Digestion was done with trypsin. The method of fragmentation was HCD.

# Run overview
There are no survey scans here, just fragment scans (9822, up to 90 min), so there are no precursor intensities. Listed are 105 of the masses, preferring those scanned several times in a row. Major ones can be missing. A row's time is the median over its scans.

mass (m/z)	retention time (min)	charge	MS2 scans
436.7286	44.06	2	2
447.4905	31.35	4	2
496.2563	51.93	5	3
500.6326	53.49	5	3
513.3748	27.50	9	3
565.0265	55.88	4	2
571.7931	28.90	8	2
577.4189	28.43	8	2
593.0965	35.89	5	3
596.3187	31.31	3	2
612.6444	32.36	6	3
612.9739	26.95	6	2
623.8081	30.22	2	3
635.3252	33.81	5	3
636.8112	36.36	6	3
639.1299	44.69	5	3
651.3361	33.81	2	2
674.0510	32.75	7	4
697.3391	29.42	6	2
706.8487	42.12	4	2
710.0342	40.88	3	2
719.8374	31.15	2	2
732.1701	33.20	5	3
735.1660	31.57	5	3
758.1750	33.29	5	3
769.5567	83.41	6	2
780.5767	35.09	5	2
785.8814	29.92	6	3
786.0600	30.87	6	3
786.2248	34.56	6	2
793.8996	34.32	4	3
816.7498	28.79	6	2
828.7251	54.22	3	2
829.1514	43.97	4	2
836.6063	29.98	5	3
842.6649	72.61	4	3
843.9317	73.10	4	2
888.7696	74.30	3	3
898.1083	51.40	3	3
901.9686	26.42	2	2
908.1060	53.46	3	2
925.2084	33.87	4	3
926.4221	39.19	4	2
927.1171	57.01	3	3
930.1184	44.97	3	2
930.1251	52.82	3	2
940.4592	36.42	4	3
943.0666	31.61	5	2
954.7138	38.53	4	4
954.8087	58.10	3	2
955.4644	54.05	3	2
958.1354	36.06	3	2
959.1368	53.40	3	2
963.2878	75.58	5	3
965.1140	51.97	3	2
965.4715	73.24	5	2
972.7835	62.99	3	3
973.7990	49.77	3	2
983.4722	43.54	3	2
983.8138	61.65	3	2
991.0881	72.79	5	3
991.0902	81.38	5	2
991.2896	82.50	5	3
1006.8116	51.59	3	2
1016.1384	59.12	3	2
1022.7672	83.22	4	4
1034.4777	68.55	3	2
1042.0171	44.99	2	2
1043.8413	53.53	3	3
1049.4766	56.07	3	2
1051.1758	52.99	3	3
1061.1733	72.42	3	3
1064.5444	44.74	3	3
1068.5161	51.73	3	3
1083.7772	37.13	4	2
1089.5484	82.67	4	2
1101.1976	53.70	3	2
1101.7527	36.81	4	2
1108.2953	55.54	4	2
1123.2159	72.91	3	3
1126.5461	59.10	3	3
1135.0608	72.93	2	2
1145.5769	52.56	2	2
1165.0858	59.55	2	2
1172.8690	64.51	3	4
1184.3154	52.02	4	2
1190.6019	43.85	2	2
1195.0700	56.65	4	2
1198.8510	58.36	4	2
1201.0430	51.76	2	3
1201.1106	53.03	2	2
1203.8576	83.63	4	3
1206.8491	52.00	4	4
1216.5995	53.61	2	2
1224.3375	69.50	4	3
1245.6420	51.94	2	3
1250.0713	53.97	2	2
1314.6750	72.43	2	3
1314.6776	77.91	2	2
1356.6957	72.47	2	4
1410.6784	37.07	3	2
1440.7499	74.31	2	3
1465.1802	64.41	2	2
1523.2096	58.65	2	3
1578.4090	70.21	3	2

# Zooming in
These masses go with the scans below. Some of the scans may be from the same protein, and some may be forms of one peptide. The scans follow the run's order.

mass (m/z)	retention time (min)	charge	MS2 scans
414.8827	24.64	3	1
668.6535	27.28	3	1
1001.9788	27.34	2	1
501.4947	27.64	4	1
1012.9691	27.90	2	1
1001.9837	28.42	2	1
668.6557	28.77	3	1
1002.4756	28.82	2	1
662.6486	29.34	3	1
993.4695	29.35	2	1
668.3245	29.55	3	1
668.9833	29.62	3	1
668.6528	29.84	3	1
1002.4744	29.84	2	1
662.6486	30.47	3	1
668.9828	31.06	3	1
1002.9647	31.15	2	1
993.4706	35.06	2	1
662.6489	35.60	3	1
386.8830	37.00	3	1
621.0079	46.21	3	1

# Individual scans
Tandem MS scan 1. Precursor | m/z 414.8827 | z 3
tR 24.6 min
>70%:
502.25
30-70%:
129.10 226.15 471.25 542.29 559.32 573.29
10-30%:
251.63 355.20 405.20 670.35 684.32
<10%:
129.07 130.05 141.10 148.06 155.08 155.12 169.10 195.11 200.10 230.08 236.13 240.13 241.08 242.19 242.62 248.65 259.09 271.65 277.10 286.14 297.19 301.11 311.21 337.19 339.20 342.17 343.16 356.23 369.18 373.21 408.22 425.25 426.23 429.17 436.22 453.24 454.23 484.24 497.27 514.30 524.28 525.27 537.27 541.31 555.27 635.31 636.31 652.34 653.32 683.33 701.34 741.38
Labelled peaks: 130.05 (y1-H2O); 141.10 (internal AP-CO); 148.06 (y1); 169.10 (internal AP); 200.10 (internal AQ); 226.15 (internal PK); 230.08 (internal ND); 236.13 (b4++); 242.19 (b2); 242.62 (y4-H2O++); 251.63 (y4++); 259.09 (y2-H2O); 271.65 (b5++); 277.10 (y2); 297.19 (internal APK); 301.11 (internal NDA); 337.19 (internal PKE-H2O); 339.20 (b3-NH3); 342.17 (y6-H2O++); 343.16 (internal LND); 355.20 (internal PKE); 356.23 (b3); 405.20 (y3); 425.25 (internal QAPK); 426.23 (internal APKE); 429.17 (internal NDAQ); 453.24 (b4-H2O); 454.23 (b4-NH3); 471.25 (b4); 484.24 (y4-H2O); 502.25 (y4); 514.30 (a5); 524.28 (b5-H2O); 525.27 (b5-NH3); 542.29 (b5); 555.27 (y5-H2O); 573.29 (y5); 652.34 (b6-H2O); 653.32 (b6-NH3); 670.35 (b6); 683.33 (y6-H2O); 684.32 (y6-NH3); 701.34 (y6); 741.38 (b7)
Possible peptides:
  KLNDAQAPKEE (99%)

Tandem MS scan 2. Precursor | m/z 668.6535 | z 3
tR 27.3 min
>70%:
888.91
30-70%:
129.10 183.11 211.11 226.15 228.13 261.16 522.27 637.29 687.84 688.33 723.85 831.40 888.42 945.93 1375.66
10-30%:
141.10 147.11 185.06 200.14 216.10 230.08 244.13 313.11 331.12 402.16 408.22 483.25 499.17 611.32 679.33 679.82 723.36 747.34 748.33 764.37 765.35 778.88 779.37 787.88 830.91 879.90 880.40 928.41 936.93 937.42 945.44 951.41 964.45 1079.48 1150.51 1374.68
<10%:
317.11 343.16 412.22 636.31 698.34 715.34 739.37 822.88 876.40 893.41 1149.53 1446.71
Labelled peaks: 129.10 (y1-H2O); 147.11 (y1); 200.14 (a2); 211.11 (b2-NH3); 216.10 (internal SQ); 226.15 (internal PK); 228.13 (b2); 230.08 (internal ND); 244.13 (y2-NH3); 261.16 (y2); 313.11 (internal DSQ-H2O); 317.11 (internal NDS); 331.12 (internal DSQ); 343.16 (b3); 402.16 (internal DSQA); 408.22 (y3); 412.22 (internal PKAD); 483.25 (internal PKADA); 522.27 (y4); 611.32 (internal PKADAQ); 637.29 (y5); 679.33 (y12-H2O++); 679.82 (y12-NH3++); 688.33 (y12++); 715.34 (y13-NH3++); 723.85 (y13++); 748.33 (y6-NH3); 765.35 (y6); 778.88 (y14-H2O++); 779.37 (y14-NH3++); 787.88 (y14++); 822.88 (y15-NH3++); 831.40 (y15++); 879.90 (y16-H2O++); 880.40 (y16-NH3++); 888.91 (y16++); 893.41 (y7); 936.93 (y17-H2O++); 937.42 (y17-NH3++); 945.93 (y17++); 964.45 (y8); 1079.48 (y9); 1150.51 (y10); 1375.66 (y12); 1446.71 (y13)
Possible peptides:
  LNDSQAPKADAQQN(+0.98)NFNK (90%)

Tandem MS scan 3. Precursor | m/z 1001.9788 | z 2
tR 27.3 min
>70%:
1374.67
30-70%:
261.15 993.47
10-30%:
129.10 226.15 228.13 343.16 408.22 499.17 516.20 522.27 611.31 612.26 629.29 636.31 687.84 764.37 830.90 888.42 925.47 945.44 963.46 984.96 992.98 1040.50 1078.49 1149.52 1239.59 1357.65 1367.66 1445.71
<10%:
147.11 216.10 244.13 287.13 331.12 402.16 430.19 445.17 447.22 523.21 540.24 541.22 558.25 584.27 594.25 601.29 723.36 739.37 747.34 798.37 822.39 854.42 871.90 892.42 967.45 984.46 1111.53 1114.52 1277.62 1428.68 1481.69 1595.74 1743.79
Relative to scan 2, the neutral mass is about 1.00 Da lighter. The peaks in common include scan 2's b2, b3, y1, y2, y3 and y4. Shifted by that mass: scan 2's y5 to 636.31, y6 to 764.37, y7 to 892.42, y8 to 963.46, y9 to 1078.49.
Labelled peaks: 129.10 (y1-H2O); 147.11 (y1); 216.10 (internal SQ); 226.15 (internal PK); 228.13 (b2); 244.13 (y2-NH3); 261.15 (y2); 287.13 (internal SQA); 331.12 (internal DSQ); 343.16 (b3); 402.16 (internal DSQA); 408.22 (y3); 430.19 (b4); 445.17 (internal NDSQ); 522.27 (y4); 540.24 (b5-H2O); 541.22 (b5-NH3); 558.25 (b5); 601.29 (a6); 611.31 (internal PKADAQ); 612.26 (b6-NH3); 629.29 (b6); 636.31 (y5); 687.84 (y12++); 723.36 (y13++); 747.34 (y6-NH3); 764.37 (y6); 798.37 (b15++); 822.39 (y15-NH3++); 830.90 (y15++); 871.90 (b16++); 888.42 (y16++); 892.42 (y7); 925.47 (b9); 945.44 (y17++); 963.46 (y8); 992.98 (parent-H2O++); 993.47 (parent-NH3++); 1040.50 (b10); 1078.49 (y9); 1111.53 (b11); 1149.52 (y10); 1239.59 (b12); 1277.62 (y11); 1357.65 (y12-NH3); 1367.66 (b13); 1374.67 (y12); 1428.68 (y13-NH3); 1445.71 (y13); 1481.69 (b14); 1595.74 (b15)
Possible peptides:
  LNDSQAPKADAQQNNFNK (99%)

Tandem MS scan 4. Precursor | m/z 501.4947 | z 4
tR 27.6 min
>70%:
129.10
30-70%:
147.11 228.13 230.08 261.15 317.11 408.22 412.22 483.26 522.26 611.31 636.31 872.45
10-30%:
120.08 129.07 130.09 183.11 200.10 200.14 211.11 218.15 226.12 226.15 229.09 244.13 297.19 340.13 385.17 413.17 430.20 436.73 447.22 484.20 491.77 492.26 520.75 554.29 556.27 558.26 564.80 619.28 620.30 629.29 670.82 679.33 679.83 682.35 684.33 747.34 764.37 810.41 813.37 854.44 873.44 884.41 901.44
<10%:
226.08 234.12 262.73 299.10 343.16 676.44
The same neutral mass as scan 3, at another charge and at about the same time. The peaks in common include scan 3's b5, b6, y1, y2, y3, y4, y5 and y6.
Labelled peaks: 120.08 (imm. F); 129.10 (y1-H2O); 130.09 (y1-NH3); 147.11 (y1); 200.10 (internal QA); 200.14 (a2); 211.11 (b2-NH3); 226.15 (internal PK); 228.13 (b2); 229.09 (internal NN); 230.08 (internal ND); 244.13 (y2-NH3); 261.15 (y2); 297.19 (internal APK); 299.10 (internal NDS-H2O); 317.11 (internal NDS); 343.16 (b3); 408.22 (y3); 412.22 (internal PKAD); 413.17 (b4-NH3); 430.20 (b4); 483.26 (internal PKADA); 520.75 (b10++); 522.26 (y4); 556.27 (b11++); 558.26 (b5); 611.31 (internal PKADAQ); 619.28 (y5-NH3); 620.30 (b12++); 629.29 (b6); 636.31 (y5); 679.33 (y12-NH3++); 679.83 (y12-NH3++ iso1); 684.33 (b13++); 747.34 (y6-NH3); 764.37 (y6); 854.44 (b8)
Possible peptides:
  LNDSQAPKADAQQNNFNK (99%)

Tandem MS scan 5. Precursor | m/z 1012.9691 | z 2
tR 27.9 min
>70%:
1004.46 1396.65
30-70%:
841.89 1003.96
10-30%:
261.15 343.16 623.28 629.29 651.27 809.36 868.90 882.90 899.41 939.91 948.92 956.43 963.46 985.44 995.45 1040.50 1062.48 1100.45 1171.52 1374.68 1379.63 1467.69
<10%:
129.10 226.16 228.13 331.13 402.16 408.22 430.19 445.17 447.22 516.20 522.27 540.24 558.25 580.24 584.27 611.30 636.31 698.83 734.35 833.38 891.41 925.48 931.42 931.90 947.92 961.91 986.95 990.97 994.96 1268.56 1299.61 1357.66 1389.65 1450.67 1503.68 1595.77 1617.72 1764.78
Relative to scan 4, the neutral mass is about 21.97 Da heavier. The peaks in common include scan 4's b3, b4, b5, b6, y2, y3, y4 and y5.
Labelled peaks: 129.10 (y1-H2O); 226.16 (internal PK); 228.13 (b2); 261.15 (y2); 331.13 (internal DSQ); 343.16 (b3); 402.16 (internal DSQA); 408.22 (y3); 430.19 (b4); 445.17 (internal NDSQ); 522.27 (y4); 540.24 (b5-H2O); 558.25 (b5); 629.29 (b6); 636.31 (y5); 698.83 (y12++); 734.35 (y13++); 809.36 (b15++); 833.38 (y15-NH3++); 841.89 (y15++); 882.90 (b16++); 899.41 (y16++); 925.48 (b9); 931.42 (b17-NH3++); 939.91 (b17++); 947.92 (y17-NH3++); 956.43 (y17++); 963.46 (y8); 1003.96 (parent-H2O++); 1004.46 (parent-NH3++); 1062.48 (b10); 1100.45 (y9); 1171.52 (y10); 1299.61 (y11); 1379.63 (y12-NH3); 1389.65 (b13); 1396.65 (y12); 1450.67 (y13-NH3); 1467.69 (y13); 1503.68 (b14); 1595.77 (y14); 1617.72 (b15); 1764.78 (b16)
Possible peptides:
  LNDSQAPKADAQQNNFNK with a sodium ion in place of a proton (+21.982 Da); the site is not settled (90%)

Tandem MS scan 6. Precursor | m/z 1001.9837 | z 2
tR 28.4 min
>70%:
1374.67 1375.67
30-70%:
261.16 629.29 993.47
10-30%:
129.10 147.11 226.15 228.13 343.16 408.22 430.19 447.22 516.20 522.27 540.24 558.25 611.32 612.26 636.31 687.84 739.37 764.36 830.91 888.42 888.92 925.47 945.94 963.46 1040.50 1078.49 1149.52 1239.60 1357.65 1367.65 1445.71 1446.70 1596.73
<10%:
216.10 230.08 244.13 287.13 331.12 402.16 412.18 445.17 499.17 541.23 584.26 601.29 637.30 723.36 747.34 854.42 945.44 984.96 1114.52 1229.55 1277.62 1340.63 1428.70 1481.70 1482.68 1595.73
The same neutral mass as scan 4, in a different charge state. Recurring here: that scan's b5, b6, y1, y2, y3, y4, y5 and y6.
Labelled peaks: 129.10 (y1-H2O); 147.11 (y1); 216.10 (internal SQ); 226.15 (internal PK); 228.13 (b2); 230.08 (internal ND); 244.13 (y2-NH3); 261.16 (y2); 287.13 (internal SQA); 331.12 (internal DSQ); 343.16 (b3); 402.16 (internal DSQA); 408.22 (y3); 412.18 (b4-H2O); 430.19 (b4); 445.17 (internal NDSQ); 522.27 (y4); 540.24 (b5-H2O); 541.23 (b5-NH3); 558.25 (b5); 601.29 (a6); 612.26 (b6-NH3); 629.29 (b6); 636.31 (y5); 687.84 (y12++); 723.36 (y13++); 747.34 (y6-NH3); 764.36 (y6); 830.91 (y15++); 888.42 (y16++); 888.92 (y16++ iso1); 925.47 (b9); 945.44 (y17++); 945.94 (y17++ iso1); 963.46 (y8); 993.47 (parent-NH3++); 1040.50 (b10); 1078.49 (y9); 1149.52 (y10); 1239.60 (b12); 1277.62 (y11); 1357.65 (y12-NH3); 1367.65 (b13); 1374.67 (y12); 1375.67 (y12 iso1); 1445.71 (y13); 1481.70 (b14); 1595.73 (b15); 1596.73 (b15 iso1)
Possible peptides:
  LNDSQAPKADAQQNNFNK (99%)

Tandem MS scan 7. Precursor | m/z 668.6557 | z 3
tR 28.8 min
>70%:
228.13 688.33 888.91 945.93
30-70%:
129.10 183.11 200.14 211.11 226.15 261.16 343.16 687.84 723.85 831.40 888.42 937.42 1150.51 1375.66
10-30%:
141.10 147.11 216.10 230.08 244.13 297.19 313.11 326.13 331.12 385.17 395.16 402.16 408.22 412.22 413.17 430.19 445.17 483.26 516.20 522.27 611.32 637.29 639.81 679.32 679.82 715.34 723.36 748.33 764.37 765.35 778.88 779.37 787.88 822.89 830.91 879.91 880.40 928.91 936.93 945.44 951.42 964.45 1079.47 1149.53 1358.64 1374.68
The same precursor as scan 2. Recurring here: scan 2's y10, y12, y12++, y13++, y14++, y15++, y16++ and y17++.
Labelled peaks: 129.10 (y1-H2O); 147.11 (y1); 200.14 (a2); 211.11 (b2-NH3); 216.10 (internal SQ); 226.15 (internal PK); 228.13 (b2); 230.08 (internal ND); 244.13 (y2-NH3); 261.16 (y2); 297.19 (internal APK); 313.11 (internal DSQ-H2O); 326.13 (b3-NH3); 331.12 (internal DSQ); 343.16 (b3); 402.16 (internal DSQA); 408.22 (y3); 412.22 (internal PKAD); 413.17 (b4-NH3); 430.19 (b4); 445.17 (internal NDSQ); 483.26 (internal PKADA); 522.27 (y4); 611.32 (internal PKADAQ); 637.29 (y5); 639.81 (y11++); 679.32 (y12-H2O++); 679.82 (y12-NH3++); 688.33 (y12++); 715.34 (y13-NH3++); 723.85 (y13++); 748.33 (y6-NH3); 765.35 (y6); 778.88 (y14-H2O++); 779.37 (y14-NH3++); 787.88 (y14++); 822.89 (y15-NH3++); 831.40 (y15++); 879.91 (y16-H2O++); 880.40 (y16-NH3++); 888.91 (y16++); 936.93 (y17-H2O++); 937.42 (y17-NH3++); 945.93 (y17++); 964.45 (y8); 1079.47 (y9); 1150.51 (y10); 1358.64 (y12-NH3); 1375.66 (y12)
Possible peptides:
  LNDSQAPKADAQQN(+0.98)NFNK (90%)
  LNDSQAPKADAQQNN(+0.98)FNK (5%)

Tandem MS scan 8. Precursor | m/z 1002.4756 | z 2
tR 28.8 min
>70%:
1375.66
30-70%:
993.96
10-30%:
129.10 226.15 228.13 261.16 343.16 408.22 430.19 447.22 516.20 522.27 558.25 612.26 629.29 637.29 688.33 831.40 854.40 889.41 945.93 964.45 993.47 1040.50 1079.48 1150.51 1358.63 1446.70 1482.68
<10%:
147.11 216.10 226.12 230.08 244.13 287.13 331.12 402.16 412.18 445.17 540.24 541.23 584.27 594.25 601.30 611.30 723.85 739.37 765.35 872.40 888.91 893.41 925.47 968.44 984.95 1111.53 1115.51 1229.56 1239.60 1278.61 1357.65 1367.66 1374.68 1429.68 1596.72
The same neutral mass as scan 2, at another charge, but 2 min later. Recurring here: scan 2's y10, y12, y12++, y13, y13++, y15++, y16++ and y17++.
Labelled peaks: 129.10 (y1-H2O); 147.11 (y1); 216.10 (internal SQ); 226.15 (internal PK); 228.13 (b2); 230.08 (internal ND); 244.13 (y2-NH3); 261.16 (y2); 287.13 (internal SQA); 331.12 (internal DSQ); 343.16 (b3); 402.16 (internal DSQA); 408.22 (y3); 412.18 (b4-H2O); 430.19 (b4); 445.17 (internal NDSQ); 522.27 (y4); 540.24 (y9++); 541.23 (b5-NH3); 558.25 (b5); 601.30 (a6); 611.30 (b12-H2O++); 612.26 (b6-NH3); 629.29 (b6); 637.29 (y5); 688.33 (y12++); 723.85 (y13++); 765.35 (y6); 831.40 (y15++); 872.40 (b16++); 888.91 (y16++); 889.41 (y16++ iso1); 893.41 (y7); 925.47 (b9); 945.93 (y17++); 964.45 (y8); 993.47 (parent-H2O++); 993.96 (parent-NH3++); 1040.50 (b10); 1079.48 (y9); 1111.53 (b11); 1150.51 (y10); 1239.60 (b12); 1278.61 (y11); 1357.65 (y12-H2O); 1358.63 (y12-NH3); 1367.66 (b13); 1375.66 (y12); 1429.68 (y13-NH3); 1446.70 (y13); 1482.68 (b14); 1596.72 (b15)
Possible peptides:
  LNDSQAPKADAQQN(+0.98)NFNK (98%)

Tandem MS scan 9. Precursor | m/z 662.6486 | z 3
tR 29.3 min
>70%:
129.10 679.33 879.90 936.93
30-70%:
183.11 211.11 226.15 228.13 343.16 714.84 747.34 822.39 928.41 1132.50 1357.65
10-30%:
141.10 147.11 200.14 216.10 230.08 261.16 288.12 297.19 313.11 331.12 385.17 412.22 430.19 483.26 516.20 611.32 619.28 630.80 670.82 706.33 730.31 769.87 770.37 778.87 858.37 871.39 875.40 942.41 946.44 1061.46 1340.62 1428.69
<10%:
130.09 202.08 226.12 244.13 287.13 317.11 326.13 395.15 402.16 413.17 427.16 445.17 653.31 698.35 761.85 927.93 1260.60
Labelled peaks: 129.10 (y1-H2O); 130.09 (y1-NH3); 147.11 (y1); 200.14 (a2); 202.08 (internal ND-CO); 211.11 (b2-NH3); 216.10 (internal SQ); 226.15 (internal PK); 228.13 (b2); 230.08 (internal ND); 244.13 (y2-NH3); 261.16 (y2); 287.13 (internal SQA); 297.19 (internal APK); 313.11 (internal DSQ-H2O); 317.11 (internal NDS); 326.13 (b3-NH3); 331.12 (internal DSQ); 343.16 (b3); 402.16 (internal DSQA); 413.17 (b4-NH3); 430.19 (b4); 445.17 (internal NDSQ); 483.26 (internal PKADA); 611.32 (internal PKADAQ); 619.28 (y5); 630.80 (y11++); 670.82 (y12-NH3++); 679.33 (y12++); 706.33 (y13-NH3++); 714.84 (y13++); 730.31 (y6-NH3); 747.34 (y6); 769.87 (y14-H2O++); 770.37 (y14-NH3++); 778.87 (y14++); 822.39 (y15++); 858.37 (y7-NH3); 871.39 (y16-NH3++); 875.40 (y7); 879.90 (y16++); 927.93 (y17-H2O++); 928.41 (y17-NH3++); 936.93 (y17++); 946.44 (y8); 1061.46 (y9); 1132.50 (y10); 1260.60 (y11); 1340.62 (y12-NH3); 1357.65 (y12); 1428.69 (y13)
Possible peptides:
  LNDSQAPKADAQQNN(-17.03)FNK (35%)
  LNDSQAPKADAQQN(-17.03)NFNK (35%)
  none of these (30%)

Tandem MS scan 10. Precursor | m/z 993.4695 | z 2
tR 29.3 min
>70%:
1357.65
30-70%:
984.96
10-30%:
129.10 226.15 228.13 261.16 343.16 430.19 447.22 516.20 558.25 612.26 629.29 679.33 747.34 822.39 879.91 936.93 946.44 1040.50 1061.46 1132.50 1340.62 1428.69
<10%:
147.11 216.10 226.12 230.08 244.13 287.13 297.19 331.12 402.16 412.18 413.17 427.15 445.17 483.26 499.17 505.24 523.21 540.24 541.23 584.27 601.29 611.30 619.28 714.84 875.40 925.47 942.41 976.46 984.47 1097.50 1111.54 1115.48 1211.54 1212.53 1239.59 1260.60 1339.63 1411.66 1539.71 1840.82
Against scan 3, the neutral mass is about 17.02 Da lighter. Recurring here: scan 3's b5, b6, b9, b10, b11, b12, y1 and y2. Moved by the same mass: scan 3's y4 to 505.24, y5 to 619.28, y6 to 747.34, y7 to 875.40, y8 to 946.44.
Labelled peaks: 129.10 (y1-H2O); 147.11 (y1); 216.10 (internal SQ); 226.15 (internal PK); 228.13 (b2); 230.08 (internal ND); 244.13 (y2-NH3); 261.16 (y2); 287.13 (internal SQA); 297.19 (internal APK); 331.12 (internal DSQ); 343.16 (b3); 402.16 (internal DSQA); 412.18 (b4-H2O); 413.17 (b4-NH3); 430.19 (b4); 445.17 (internal NDSQ); 505.24 (y4); 540.24 (b5-H2O); 541.23 (b5-NH3); 558.25 (b5); 601.29 (a6); 611.30 (b12-H2O++); 612.26 (b6-NH3); 619.28 (y5); 629.29 (b6); 679.33 (y12++); 714.84 (y13++); 747.34 (y6); 822.39 (y15++); 875.40 (y7); 879.91 (y16++); 925.47 (b9); 936.93 (y17++); 946.44 (y8); 984.47 (parent-H2O++); 984.96 (parent-NH3++); 1040.50 (b10); 1061.46 (y9); 1111.54 (b11); 1115.48 (y10-NH3); 1132.50 (y10); 1239.59 (b12); 1260.60 (y11); 1339.63 (y12-H2O); 1340.62 (y12-NH3); 1357.65 (y12); 1411.66 (y13-NH3); 1428.69 (y13); 1539.71 (y14-NH3)
Possible peptides:
  LNDSQAPKADAQQNN(-17.03)FNK (50%)
  LNDSQAPKADAQQN(-17.03)NFNK (10%)
  LNDSQAPKADAQQNNFN(-17.03)K (10%)
  none of these (30%)

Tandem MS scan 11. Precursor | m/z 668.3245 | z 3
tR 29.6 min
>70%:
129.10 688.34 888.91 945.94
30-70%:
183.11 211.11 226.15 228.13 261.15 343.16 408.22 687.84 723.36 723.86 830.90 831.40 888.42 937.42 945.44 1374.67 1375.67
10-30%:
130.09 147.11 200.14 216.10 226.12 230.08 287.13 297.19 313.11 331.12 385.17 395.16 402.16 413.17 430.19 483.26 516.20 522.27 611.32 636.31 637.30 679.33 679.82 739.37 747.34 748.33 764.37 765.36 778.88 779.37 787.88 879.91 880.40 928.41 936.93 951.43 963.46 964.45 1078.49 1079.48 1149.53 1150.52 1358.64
The same neutral mass as scan 6, in a different charge state. Recurring here: that scan's y9, y10, y12, y12++, y13++, y15++, y16++ and y17++.
Labelled peaks: 129.10 (y1-H2O); 130.09 (y1-NH3); 147.11 (y1); 200.14 (a2); 211.11 (b2-NH3); 216.10 (internal SQ); 226.15 (internal PK); 228.13 (b2); 230.08 (internal ND); 261.15 (y2); 287.13 (internal SQA); 297.19 (internal APK); 313.11 (internal DSQ-H2O); 331.12 (internal DSQ); 343.16 (b3); 402.16 (internal DSQA); 408.22 (y3); 413.17 (b4-NH3); 430.19 (b4); 483.26 (internal PKADA); 522.27 (y4); 611.32 (internal PKADAQ); 636.31 (y5); 679.33 (y12-NH3++); 679.82 (y12-NH3++ iso1); 687.84 (y12++); 688.34 (y12++ iso1); 723.36 (y13++); 723.86 (y13++ iso1); 747.34 (y6-NH3); 764.37 (y6); 778.88 (y14-NH3++); 830.90 (y15++); 831.40 (y15++ iso1); 879.91 (y16-NH3++); 880.40 (y16-NH3++ iso1); 888.42 (y16++); 888.91 (y16++ iso1); 936.93 (y17-NH3++); 945.44 (y17++); 945.94 (y17++ iso1); 963.46 (y8); 1078.49 (y9); 1149.53 (y10); 1374.67 (y12); 1375.67 (y12 iso1)
Possible peptides:
  LNDSQAPKADAQQNNFNK (99%)

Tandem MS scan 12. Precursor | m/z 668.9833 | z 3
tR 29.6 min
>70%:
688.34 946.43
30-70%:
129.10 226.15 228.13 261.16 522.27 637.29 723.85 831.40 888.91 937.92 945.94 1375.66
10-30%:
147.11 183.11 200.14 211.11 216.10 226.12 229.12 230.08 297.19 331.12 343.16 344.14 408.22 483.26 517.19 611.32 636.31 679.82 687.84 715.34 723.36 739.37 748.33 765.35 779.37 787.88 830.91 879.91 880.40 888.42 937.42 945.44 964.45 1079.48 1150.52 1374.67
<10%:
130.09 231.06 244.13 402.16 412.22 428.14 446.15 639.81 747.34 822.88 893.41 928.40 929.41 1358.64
Labelled peaks: 129.10 (y1-H2O); 130.09 (y1-NH3); 147.11 (y1); 200.14 (a2); 211.11 (b2-NH3); 216.10 (internal SQ); 226.15 (internal PK); 228.13 (b2); 230.08 (internal ND); 244.13 (y2-NH3); 261.16 (y2); 297.19 (internal APK); 331.12 (internal DSQ); 343.16 (b3); 402.16 (internal DSQA); 408.22 (y3); 412.22 (internal PKAD); 483.26 (internal PKADA); 522.27 (y4); 611.32 (internal PKADAQ); 636.31 (y5); 639.81 (y11++); 679.82 (y12-NH3++); 688.34 (y12++); 715.34 (y13-NH3++); 723.85 (y13++); 748.33 (y6-NH3); 765.35 (y6); 779.37 (y14-NH3++); 787.88 (y14++); 822.88 (y15-NH3++); 831.40 (y15++); 879.91 (y16-H2O++); 880.40 (y16-NH3++); 888.91 (y16++); 893.41 (y7); 937.42 (y17-NH3++); 937.92 (y17-NH3++ iso1); 945.94 (y17++); 964.45 (y8); 1079.48 (y9); 1150.52 (y10); 1358.64 (y12-NH3); 1375.66 (y12)
Possible peptides:
  LNDSQAPKADAQQ(+0.98)NNFNK via the M+1 peak (65%)
  LN(+0.98)DSQAPKADAQQN(+0.98)NFNK (20%)
  none of these (15%)

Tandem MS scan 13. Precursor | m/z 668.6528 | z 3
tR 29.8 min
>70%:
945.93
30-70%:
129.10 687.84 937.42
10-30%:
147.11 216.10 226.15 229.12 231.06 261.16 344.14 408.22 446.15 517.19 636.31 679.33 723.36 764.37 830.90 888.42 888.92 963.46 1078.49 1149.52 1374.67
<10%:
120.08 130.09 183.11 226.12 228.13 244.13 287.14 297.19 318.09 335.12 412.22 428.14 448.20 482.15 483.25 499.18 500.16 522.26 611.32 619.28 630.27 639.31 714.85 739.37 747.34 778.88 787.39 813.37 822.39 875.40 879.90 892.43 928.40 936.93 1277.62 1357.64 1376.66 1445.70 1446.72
The same neutral mass as scan 8, in a different charge state. A modification may sit on another residue here, which would move the fragments between the two sites. Recurring here: that scan's y1, y2, y3, y4 and y17++.
Labelled peaks: 120.08 (imm. F); 129.10 (y1-H2O); 130.09 (y1-NH3); 147.11 (y1); 216.10 (internal SQ); 226.15 (internal PK); 229.12 (b2); 231.06 (internal N(+0.98)D); 244.13 (y2-NH3); 261.16 (y2); 287.14 (internal SQA); 297.19 (internal APK); 318.09 (internal N(+0.98)DS); 344.14 (b3); 408.22 (y3); 412.22 (internal PKAD); 446.15 (internal N(+0.98)DSQ); 483.25 (internal PKADA); 522.26 (y4); 611.32 (internal PKADAQ); 619.28 (y5-NH3); 630.27 (b6); 636.31 (y5); 639.31 (y11++); 679.33 (y12-NH3++); 687.84 (y12++); 714.85 (y13-NH3++); 723.36 (y13++); 747.34 (y6-NH3); 764.37 (y6); 778.88 (y14-NH3++); 787.39 (y14++); 822.39 (y15-NH3++); 830.90 (y15++); 875.40 (y7-NH3); 879.90 (y16-NH3++); 888.42 (y16++); 888.92 (y16++ iso1); 892.43 (y7); 936.93 (y17-H2O++); 937.42 (y17-NH3++); 945.93 (y17++); 963.46 (y8); 1078.49 (y9); 1149.52 (y10); 1277.62 (y11); 1357.64 (y12-NH3); 1374.67 (y12); 1445.70 (y13)
Possible peptides:
  LN(+0.98)DSQAPKADAQQNNFNK (98%)

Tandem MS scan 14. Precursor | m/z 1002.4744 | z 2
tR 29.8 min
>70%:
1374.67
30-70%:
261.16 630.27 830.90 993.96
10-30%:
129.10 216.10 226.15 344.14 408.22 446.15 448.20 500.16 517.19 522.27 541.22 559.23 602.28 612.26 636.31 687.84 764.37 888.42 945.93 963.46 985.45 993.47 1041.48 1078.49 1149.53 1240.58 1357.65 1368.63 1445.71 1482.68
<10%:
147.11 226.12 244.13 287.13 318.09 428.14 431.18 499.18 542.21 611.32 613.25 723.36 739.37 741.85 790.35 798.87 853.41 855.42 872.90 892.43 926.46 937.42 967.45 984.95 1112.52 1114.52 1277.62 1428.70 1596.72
The same neutral mass as scan 13, at another charge and at about the same time. Recurring here: that scan's y11, y12, y12++, y13, y13++, y15++, y16++ and y17++.
Labelled peaks: 129.10 (y1-H2O); 147.11 (y1); 216.10 (internal SQ); 226.15 (internal PK); 244.13 (y2-NH3); 261.16 (y2); 287.13 (internal SQA); 318.09 (internal N(+0.98)DS); 344.14 (b3); 408.22 (y3); 431.18 (b4); 446.15 (internal N(+0.98)DSQ); 522.27 (y4); 541.22 (b5-H2O); 542.21 (b5-NH3); 559.23 (b5); 602.28 (a6); 611.32 (internal PKADAQ); 612.26 (b6-H2O); 613.25 (b6-NH3); 630.27 (b6); 636.31 (y5); 687.84 (y12++); 723.36 (y13++); 741.85 (b14++); 764.37 (y6); 790.35 (b15-NH3++); 798.87 (b15++); 830.90 (y15++); 855.42 (b8); 888.42 (y16++); 892.43 (y7); 926.46 (b9); 937.42 (y17-NH3++); 945.93 (y17++); 963.46 (y8); 993.47 (parent-H2O++); 993.96 (parent-NH3++); 1041.48 (b10); 1078.49 (y9); 1112.52 (b11); 1149.53 (y10); 1240.58 (b12); 1277.62 (y11); 1357.65 (y12-NH3); 1368.63 (b13); 1374.67 (y12); 1445.71 (y13); 1482.68 (b14); 1596.72 (b15)
Possible peptides:
  LN(+0.98)DSQAPKADAQQNNFNK (99%)

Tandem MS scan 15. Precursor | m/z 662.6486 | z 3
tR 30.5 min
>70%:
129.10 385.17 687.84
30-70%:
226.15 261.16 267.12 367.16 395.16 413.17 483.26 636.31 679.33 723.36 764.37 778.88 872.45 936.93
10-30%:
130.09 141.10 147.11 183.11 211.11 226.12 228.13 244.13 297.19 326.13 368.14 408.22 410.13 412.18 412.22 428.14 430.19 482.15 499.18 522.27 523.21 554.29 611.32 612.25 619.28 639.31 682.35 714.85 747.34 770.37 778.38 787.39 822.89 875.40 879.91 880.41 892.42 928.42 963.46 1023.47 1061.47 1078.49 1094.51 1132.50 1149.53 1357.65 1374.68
Relative to scan 3, the neutral mass is about 17.02 Da lighter. Shared peaks include scan 3's y6, y7, y8, y9, y10, y12, y12++ and y13++. Moved by the same mass, divided by the ion's charge: scan 3's b10 to 1023.47, b11 to 1094.51, y16++ to 879.91, y17++ to 936.93.
Labelled peaks: 129.10 (y1-H2O); 130.09 (y1-NH3); 147.11 (y1); 211.11 (b2-NH3); 226.15 (internal PK); 228.13 (b2); 244.13 (y2-NH3); 261.16 (y2); 297.19 (internal APK); 326.13 (b3-NH3); 367.16 (internal SQ(-17.03)AP); 408.22 (y3); 413.17 (b4-NH3); 428.14 (internal NDSQ(-17.03)); 430.19 (b4); 483.26 (internal PKADA); 522.27 (y4); 611.32 (internal PKADAQ); 619.28 (y5-NH3); 636.31 (y5); 639.31 (y11++); 679.33 (y12-NH3++); 687.84 (y12++); 714.85 (y13-NH3++); 723.36 (y13++); 747.34 (y6-NH3); 764.37 (y6); 770.37 (y14-NH3++); 778.88 (y14++); 875.40 (y7-NH3); 879.91 (y16++); 880.41 (y16++ iso1); 892.42 (y7); 928.42 (y17-NH3++); 936.93 (y17++); 963.46 (y8); 1023.47 (b10); 1061.47 (y9-NH3); 1078.49 (y9); 1094.51 (b11); 1132.50 (y10-NH3); 1149.53 (y10); 1357.65 (y12-NH3); 1374.68 (y12)
Possible peptides:
  LNDSQ(-17.03)APKADAQQNNFNK (65%)
  none of these (35%)

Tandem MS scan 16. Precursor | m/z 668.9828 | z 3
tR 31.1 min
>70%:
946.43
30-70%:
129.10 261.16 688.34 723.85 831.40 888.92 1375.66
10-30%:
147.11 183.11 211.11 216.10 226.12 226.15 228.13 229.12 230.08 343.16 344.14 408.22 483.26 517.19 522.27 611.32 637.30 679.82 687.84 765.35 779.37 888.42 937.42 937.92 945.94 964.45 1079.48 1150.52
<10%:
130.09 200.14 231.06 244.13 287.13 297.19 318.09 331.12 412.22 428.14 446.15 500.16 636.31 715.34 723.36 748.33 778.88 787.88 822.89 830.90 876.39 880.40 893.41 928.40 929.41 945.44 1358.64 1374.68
Labelled peaks: 129.10 (y1-H2O); 130.09 (y1-NH3); 147.11 (y1); 200.14 (a2); 211.11 (b2-NH3); 216.10 (internal SQ); 226.15 (internal PK); 228.13 (b2); 230.08 (internal ND); 244.13 (y2-NH3); 261.16 (y2); 287.13 (internal SQA); 297.19 (internal APK); 331.12 (internal DSQ); 343.16 (b3); 408.22 (y3); 412.22 (internal PKAD); 483.26 (internal PKADA); 522.27 (y4); 611.32 (internal PKADAQ); 637.30 (y5); 679.82 (y12-NH3++); 688.34 (y12++); 715.34 (y13-NH3++); 723.85 (y13++); 748.33 (y6-NH3); 765.35 (y6); 778.88 (y14-H2O++); 779.37 (y14-NH3++); 787.88 (y14++); 822.89 (y15-NH3++); 831.40 (y15++); 876.39 (y7-NH3); 880.40 (y16-NH3++); 888.92 (y16++); 893.41 (y7); 937.42 (y17-NH3++); 945.94 (y17++); 964.45 (y8); 1079.48 (y9); 1150.52 (y10); 1358.64 (y12-NH3); 1375.66 (y12)
Possible peptides:
  LNDSQAPKADAQQN(+0.98)NFNK via the M+1 peak (70%)
  LN(+0.98)DSQAPKADAQQN(+0.98)NFNK (15%)
  none of these (15%)

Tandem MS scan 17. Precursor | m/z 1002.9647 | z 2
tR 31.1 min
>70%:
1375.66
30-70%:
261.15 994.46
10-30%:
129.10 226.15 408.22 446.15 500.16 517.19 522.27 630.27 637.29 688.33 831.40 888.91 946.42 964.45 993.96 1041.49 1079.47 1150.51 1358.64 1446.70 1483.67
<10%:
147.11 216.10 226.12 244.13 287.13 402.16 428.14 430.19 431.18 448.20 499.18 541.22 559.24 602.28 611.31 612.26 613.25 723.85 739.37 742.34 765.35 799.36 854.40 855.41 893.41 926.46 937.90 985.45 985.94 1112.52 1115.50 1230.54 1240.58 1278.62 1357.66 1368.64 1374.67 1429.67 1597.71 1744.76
Compared with scan 7, this peptide measures about 0.97 Da heavier. Recurring here: that scan's y8, y9, y10, y12, y12++, y13++, y15++ and y16++. Moved by the same mass, divided by the ion's charge: scan 7's y17++ to 946.42.
Labelled peaks: 129.10 (y1-H2O); 147.11 (y1); 216.10 (internal SQ); 226.15 (internal PK); 244.13 (y2-NH3); 261.15 (y2); 287.13 (internal SQA); 402.16 (internal DSQA); 408.22 (y3); 431.18 (b4); 446.15 (internal N(+0.98)DSQ); 522.27 (y4); 541.22 (b5-H2O); 559.24 (b5); 602.28 (a6); 611.31 (internal PKADAQ); 612.26 (b6-H2O); 613.25 (b6-NH3); 630.27 (b6); 637.29 (y5); 688.33 (y12++); 723.85 (y13++); 742.34 (b14++); 765.35 (y6); 799.36 (b15++); 831.40 (y15++); 855.41 (b8); 888.91 (y16++); 893.41 (y7); 926.46 (b9); 937.90 (y17-NH3++); 946.42 (y17++); 964.45 (y8); 993.96 (parent-H2O++); 994.46 (parent-NH3++); 1041.49 (b10); 1079.47 (y9); 1112.52 (b11); 1150.51 (y10); 1240.58 (b12); 1357.66 (y12-H2O); 1358.64 (y12-NH3); 1368.64 (b13); 1375.66 (y12); 1429.67 (y13-NH3); 1446.70 (y13); 1483.67 (b14); 1597.71 (b15); 1744.76 (b16)
Possible peptides:
  LN(+0.98)DSQAPKADAQQN(+0.98)NFNK (98%)

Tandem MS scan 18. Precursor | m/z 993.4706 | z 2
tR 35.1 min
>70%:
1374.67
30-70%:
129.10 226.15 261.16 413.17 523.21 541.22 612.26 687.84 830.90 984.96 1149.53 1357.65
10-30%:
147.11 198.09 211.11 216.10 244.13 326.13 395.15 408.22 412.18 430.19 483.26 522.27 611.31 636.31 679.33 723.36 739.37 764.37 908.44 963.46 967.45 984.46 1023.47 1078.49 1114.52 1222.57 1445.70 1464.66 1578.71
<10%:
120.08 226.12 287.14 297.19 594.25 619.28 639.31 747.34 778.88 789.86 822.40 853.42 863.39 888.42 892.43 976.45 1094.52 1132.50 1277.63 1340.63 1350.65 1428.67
Against scan 3, this peptide measures about 17.02 Da lighter. The peaks in common include that scan's y9, y10, y12, y12++, y13, y13++, y15++ and y16++. Moved by the same mass: that scan's b4 to 413.17, b5 to 541.22, b6 to 612.26, b9 to 908.44, b10 to 1023.47.
Labelled peaks: 120.08 (imm. F); 129.10 (y1-H2O); 147.11 (y1); 198.09 (internal SQ-H2O); 211.11 (b2); 216.10 (internal SQ); 226.15 (internal PK); 244.13 (y2-NH3); 261.16 (y2); 287.14 (internal SQA); 297.19 (internal APK); 326.13 (b3); 395.15 (b4-H2O); 408.22 (y3); 413.17 (b4); 483.26 (internal PKADA); 522.27 (y4); 523.21 (b5-H2O); 541.22 (b5); 594.25 (b6-H2O); 611.31 (internal PKADAQ); 612.26 (b6); 619.28 (y5-NH3); 636.31 (y5); 639.31 (y11++); 679.33 (y12-NH3++); 687.84 (y12++); 723.36 (y13++); 747.34 (y6-NH3); 764.37 (y6); 778.88 (y14-NH3++); 789.86 (b15++); 822.40 (y15-NH3++); 830.90 (y15++); 863.39 (b16++); 888.42 (y16++); 892.43 (y7); 908.44 (b9); 963.46 (y8); 984.46 (parent-H2O++); 984.96 (parent-NH3++); 1023.47 (b10); 1078.49 (y9); 1094.52 (b11); 1132.50 (y10-NH3); 1149.53 (y10); 1222.57 (b12); 1357.65 (y12-NH3); 1374.67 (y12); 1428.67 (y13-NH3); 1445.70 (y13); 1464.66 (b14); 1578.71 (b15)
Possible peptides:
  LN(-17.03)DSQAPKADAQQNNFNK (75%)
  none of these (25%)

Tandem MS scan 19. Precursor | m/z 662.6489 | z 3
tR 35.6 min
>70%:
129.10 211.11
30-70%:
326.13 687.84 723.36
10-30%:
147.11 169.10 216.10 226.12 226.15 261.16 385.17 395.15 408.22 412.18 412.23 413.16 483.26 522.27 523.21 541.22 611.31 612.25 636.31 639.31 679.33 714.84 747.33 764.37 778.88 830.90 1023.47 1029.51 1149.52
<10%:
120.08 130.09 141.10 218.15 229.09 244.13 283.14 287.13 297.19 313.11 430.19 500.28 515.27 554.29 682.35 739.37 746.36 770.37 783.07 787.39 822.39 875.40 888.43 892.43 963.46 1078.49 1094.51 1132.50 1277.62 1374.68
Relative to scan 3, this peptide measures about 17.02 Da lighter. The peaks in common include scan 3's y8, y9, y10, y11, y12, y12++, y13++ and y15++. Moved by the same mass: scan 3's b3 to 326.13, b4 to 413.16, b5 to 541.22, b6 to 612.25, b10 to 1023.47.
Labelled peaks: 120.08 (imm. F); 129.10 (y1-H2O); 130.09 (y1-NH3); 141.10 (internal AP-CO); 147.11 (y1); 169.10 (internal AP); 211.11 (b2); 216.10 (internal SQ); 226.15 (internal PK); 229.09 (internal NN); 244.13 (y2-NH3); 261.16 (y2); 287.13 (internal SQA); 297.19 (internal APK); 326.13 (b3); 385.17 (a4); 395.15 (b4-H2O); 408.22 (y3); 413.16 (b4); 483.26 (internal PKADA); 522.27 (y4); 523.21 (b5-H2O); 541.22 (b5); 611.31 (internal PKADAQ); 612.25 (b6); 636.31 (y5); 639.31 (y11++); 679.33 (y12-NH3++); 687.84 (y12++); 714.84 (y13-NH3++); 723.36 (y13++); 747.33 (y6-NH3); 764.37 (y6); 778.88 (y14-NH3++); 787.39 (y14++); 822.39 (y15-NH3++); 830.90 (y15++); 875.40 (y7-NH3); 892.43 (y7); 963.46 (y8); 1023.47 (b10); 1078.49 (y9); 1094.51 (b11); 1132.50 (y10-NH3); 1149.52 (y10); 1277.62 (y11); 1374.68 (y12)
Possible peptides:
  LN(-17.03)DSQAPKADAQQNNFNK (75%)
  none of these (25%)

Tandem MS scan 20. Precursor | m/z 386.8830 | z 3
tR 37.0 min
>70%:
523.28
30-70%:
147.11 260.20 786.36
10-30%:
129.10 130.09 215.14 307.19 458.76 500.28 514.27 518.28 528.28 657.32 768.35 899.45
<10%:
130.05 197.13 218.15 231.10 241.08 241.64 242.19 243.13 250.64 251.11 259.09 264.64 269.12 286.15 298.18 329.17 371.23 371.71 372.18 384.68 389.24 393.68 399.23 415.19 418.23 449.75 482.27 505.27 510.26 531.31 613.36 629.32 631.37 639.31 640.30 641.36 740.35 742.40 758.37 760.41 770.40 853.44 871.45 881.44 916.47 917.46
Labelled peaks: 129.10 (y1-H2O); 130.09 (y1-NH3); 147.11 (y1); 215.14 (a2); 231.10 (internal EE-CO); 241.08 (internal EE-H2O); 242.19 (y2-H2O); 243.13 (b2); 259.09 (internal EE); 260.20 (y2); 264.64 (b4++); 286.15 (internal ER); 371.23 (y3-H2O); 372.18 (internal ELE); 389.24 (y3); 399.23 (b3); 415.19 (internal ERE); 449.75 (y7-H2O++); 458.76 (y7++); 510.26 (b4-H2O); 514.27 (y8-H2O++); 518.28 (y4); 523.28 (y8++); 528.28 (b4); 613.36 (a5); 631.37 (y5); 641.36 (b5); 742.40 (a6); 760.41 (y6); 770.40 (b6); 871.45 (a7); 881.44 (b7-H2O); 899.45 (b7)
Possible peptides:
  LERELEELK (99%)

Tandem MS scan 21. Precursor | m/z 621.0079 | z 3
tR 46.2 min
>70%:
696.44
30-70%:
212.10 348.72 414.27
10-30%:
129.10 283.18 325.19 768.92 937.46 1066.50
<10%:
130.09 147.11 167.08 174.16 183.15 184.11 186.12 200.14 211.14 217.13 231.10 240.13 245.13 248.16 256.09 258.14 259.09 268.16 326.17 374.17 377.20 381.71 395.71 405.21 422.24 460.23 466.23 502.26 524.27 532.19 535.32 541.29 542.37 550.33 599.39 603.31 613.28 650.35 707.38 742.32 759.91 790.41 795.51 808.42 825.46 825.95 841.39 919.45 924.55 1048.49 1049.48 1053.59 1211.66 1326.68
Labelled peaks: 129.10 (y1-H2O); 130.09 (y1-NH3); 147.11 (y1); 183.15 (internal LP-CO); 184.11 (a2); 186.12 (internal GK); 211.14 (internal LP); 212.10 (b2); 231.10 (internal TE); 259.09 (internal EE); 268.16 (internal PGI); 283.18 (internal PGK); 325.19 (b3); 348.72 (y7++); 405.21 (b4-NH3); 414.27 (y4); 422.24 (b4); 535.32 (b5); 542.37 (y5); 550.33 (internal PGKPGI); 599.39 (y6); 613.28 (internal PIDGTE); 650.35 (b6); 696.44 (y7); 707.38 (b7); 759.91 (y15-H2O++); 768.92 (y15++); 790.41 (b8-H2O); 795.51 (y8); 808.42 (b8); 825.46 (y16++); 919.45 (b9-H2O); 924.55 (y9); 937.46 (b9); 1048.49 (b10-H2O); 1049.48 (b10-NH3); 1053.59 (y10); 1066.50 (b10); 1211.66 (y12); 1326.68 (y13)
Possible peptides:
  PNLPIDGTEEVPGKPGIK (99%)

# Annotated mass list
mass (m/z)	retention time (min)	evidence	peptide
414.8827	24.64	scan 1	KLNDAQAPKEE
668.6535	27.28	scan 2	LNDSQAPKADAQQN(+0.98)NFNK
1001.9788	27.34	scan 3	LNDSQAPKADAQQNNFNK
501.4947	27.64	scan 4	LNDSQAPKADAQQNNFNK
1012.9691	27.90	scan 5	LNDSQAPKADAQQNNFNK with a sodium ion in place of a proton (+21.982 Da); the site is not settled
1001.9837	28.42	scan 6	LNDSQAPKADAQQNNFNK
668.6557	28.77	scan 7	LNDSQAPKADAQQN(+0.98)NFNK (site uncertain)
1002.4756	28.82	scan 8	LNDSQAPKADAQQN(+0.98)NFNK
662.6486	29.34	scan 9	LNDSQAPKADAQQNN(-17.03)FNK (only a guess)
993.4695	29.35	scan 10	LNDSQAPKADAQQNN(-17.03)FNK (uncertain)
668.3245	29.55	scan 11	LNDSQAPKADAQQNNFNK
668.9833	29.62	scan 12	LNDSQAPKADAQQ(+0.98)NNFNK via the M+1 peak (modification uncertain)
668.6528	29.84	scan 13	LN(+0.98)DSQAPKADAQQNNFNK
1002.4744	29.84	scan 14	LN(+0.98)DSQAPKADAQQNNFNK
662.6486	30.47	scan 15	LNDSQ(-17.03)APKADAQQNNFNK (uncertain)
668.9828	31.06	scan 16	LNDSQAPKADAQQN(+0.98)NFNK via the M+1 peak (uncertain)
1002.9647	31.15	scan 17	LN(+0.98)DSQAPKADAQQN(+0.98)NFNK
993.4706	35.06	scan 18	LN(-17.03)DSQAPKADAQQNNFNK (uncertain)
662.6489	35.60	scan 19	LN(-17.03)DSQAPKADAQQNNFNK (uncertain)
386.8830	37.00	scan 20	LERELEELK
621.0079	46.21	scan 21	PNLPIDGTEEVPGKPGIK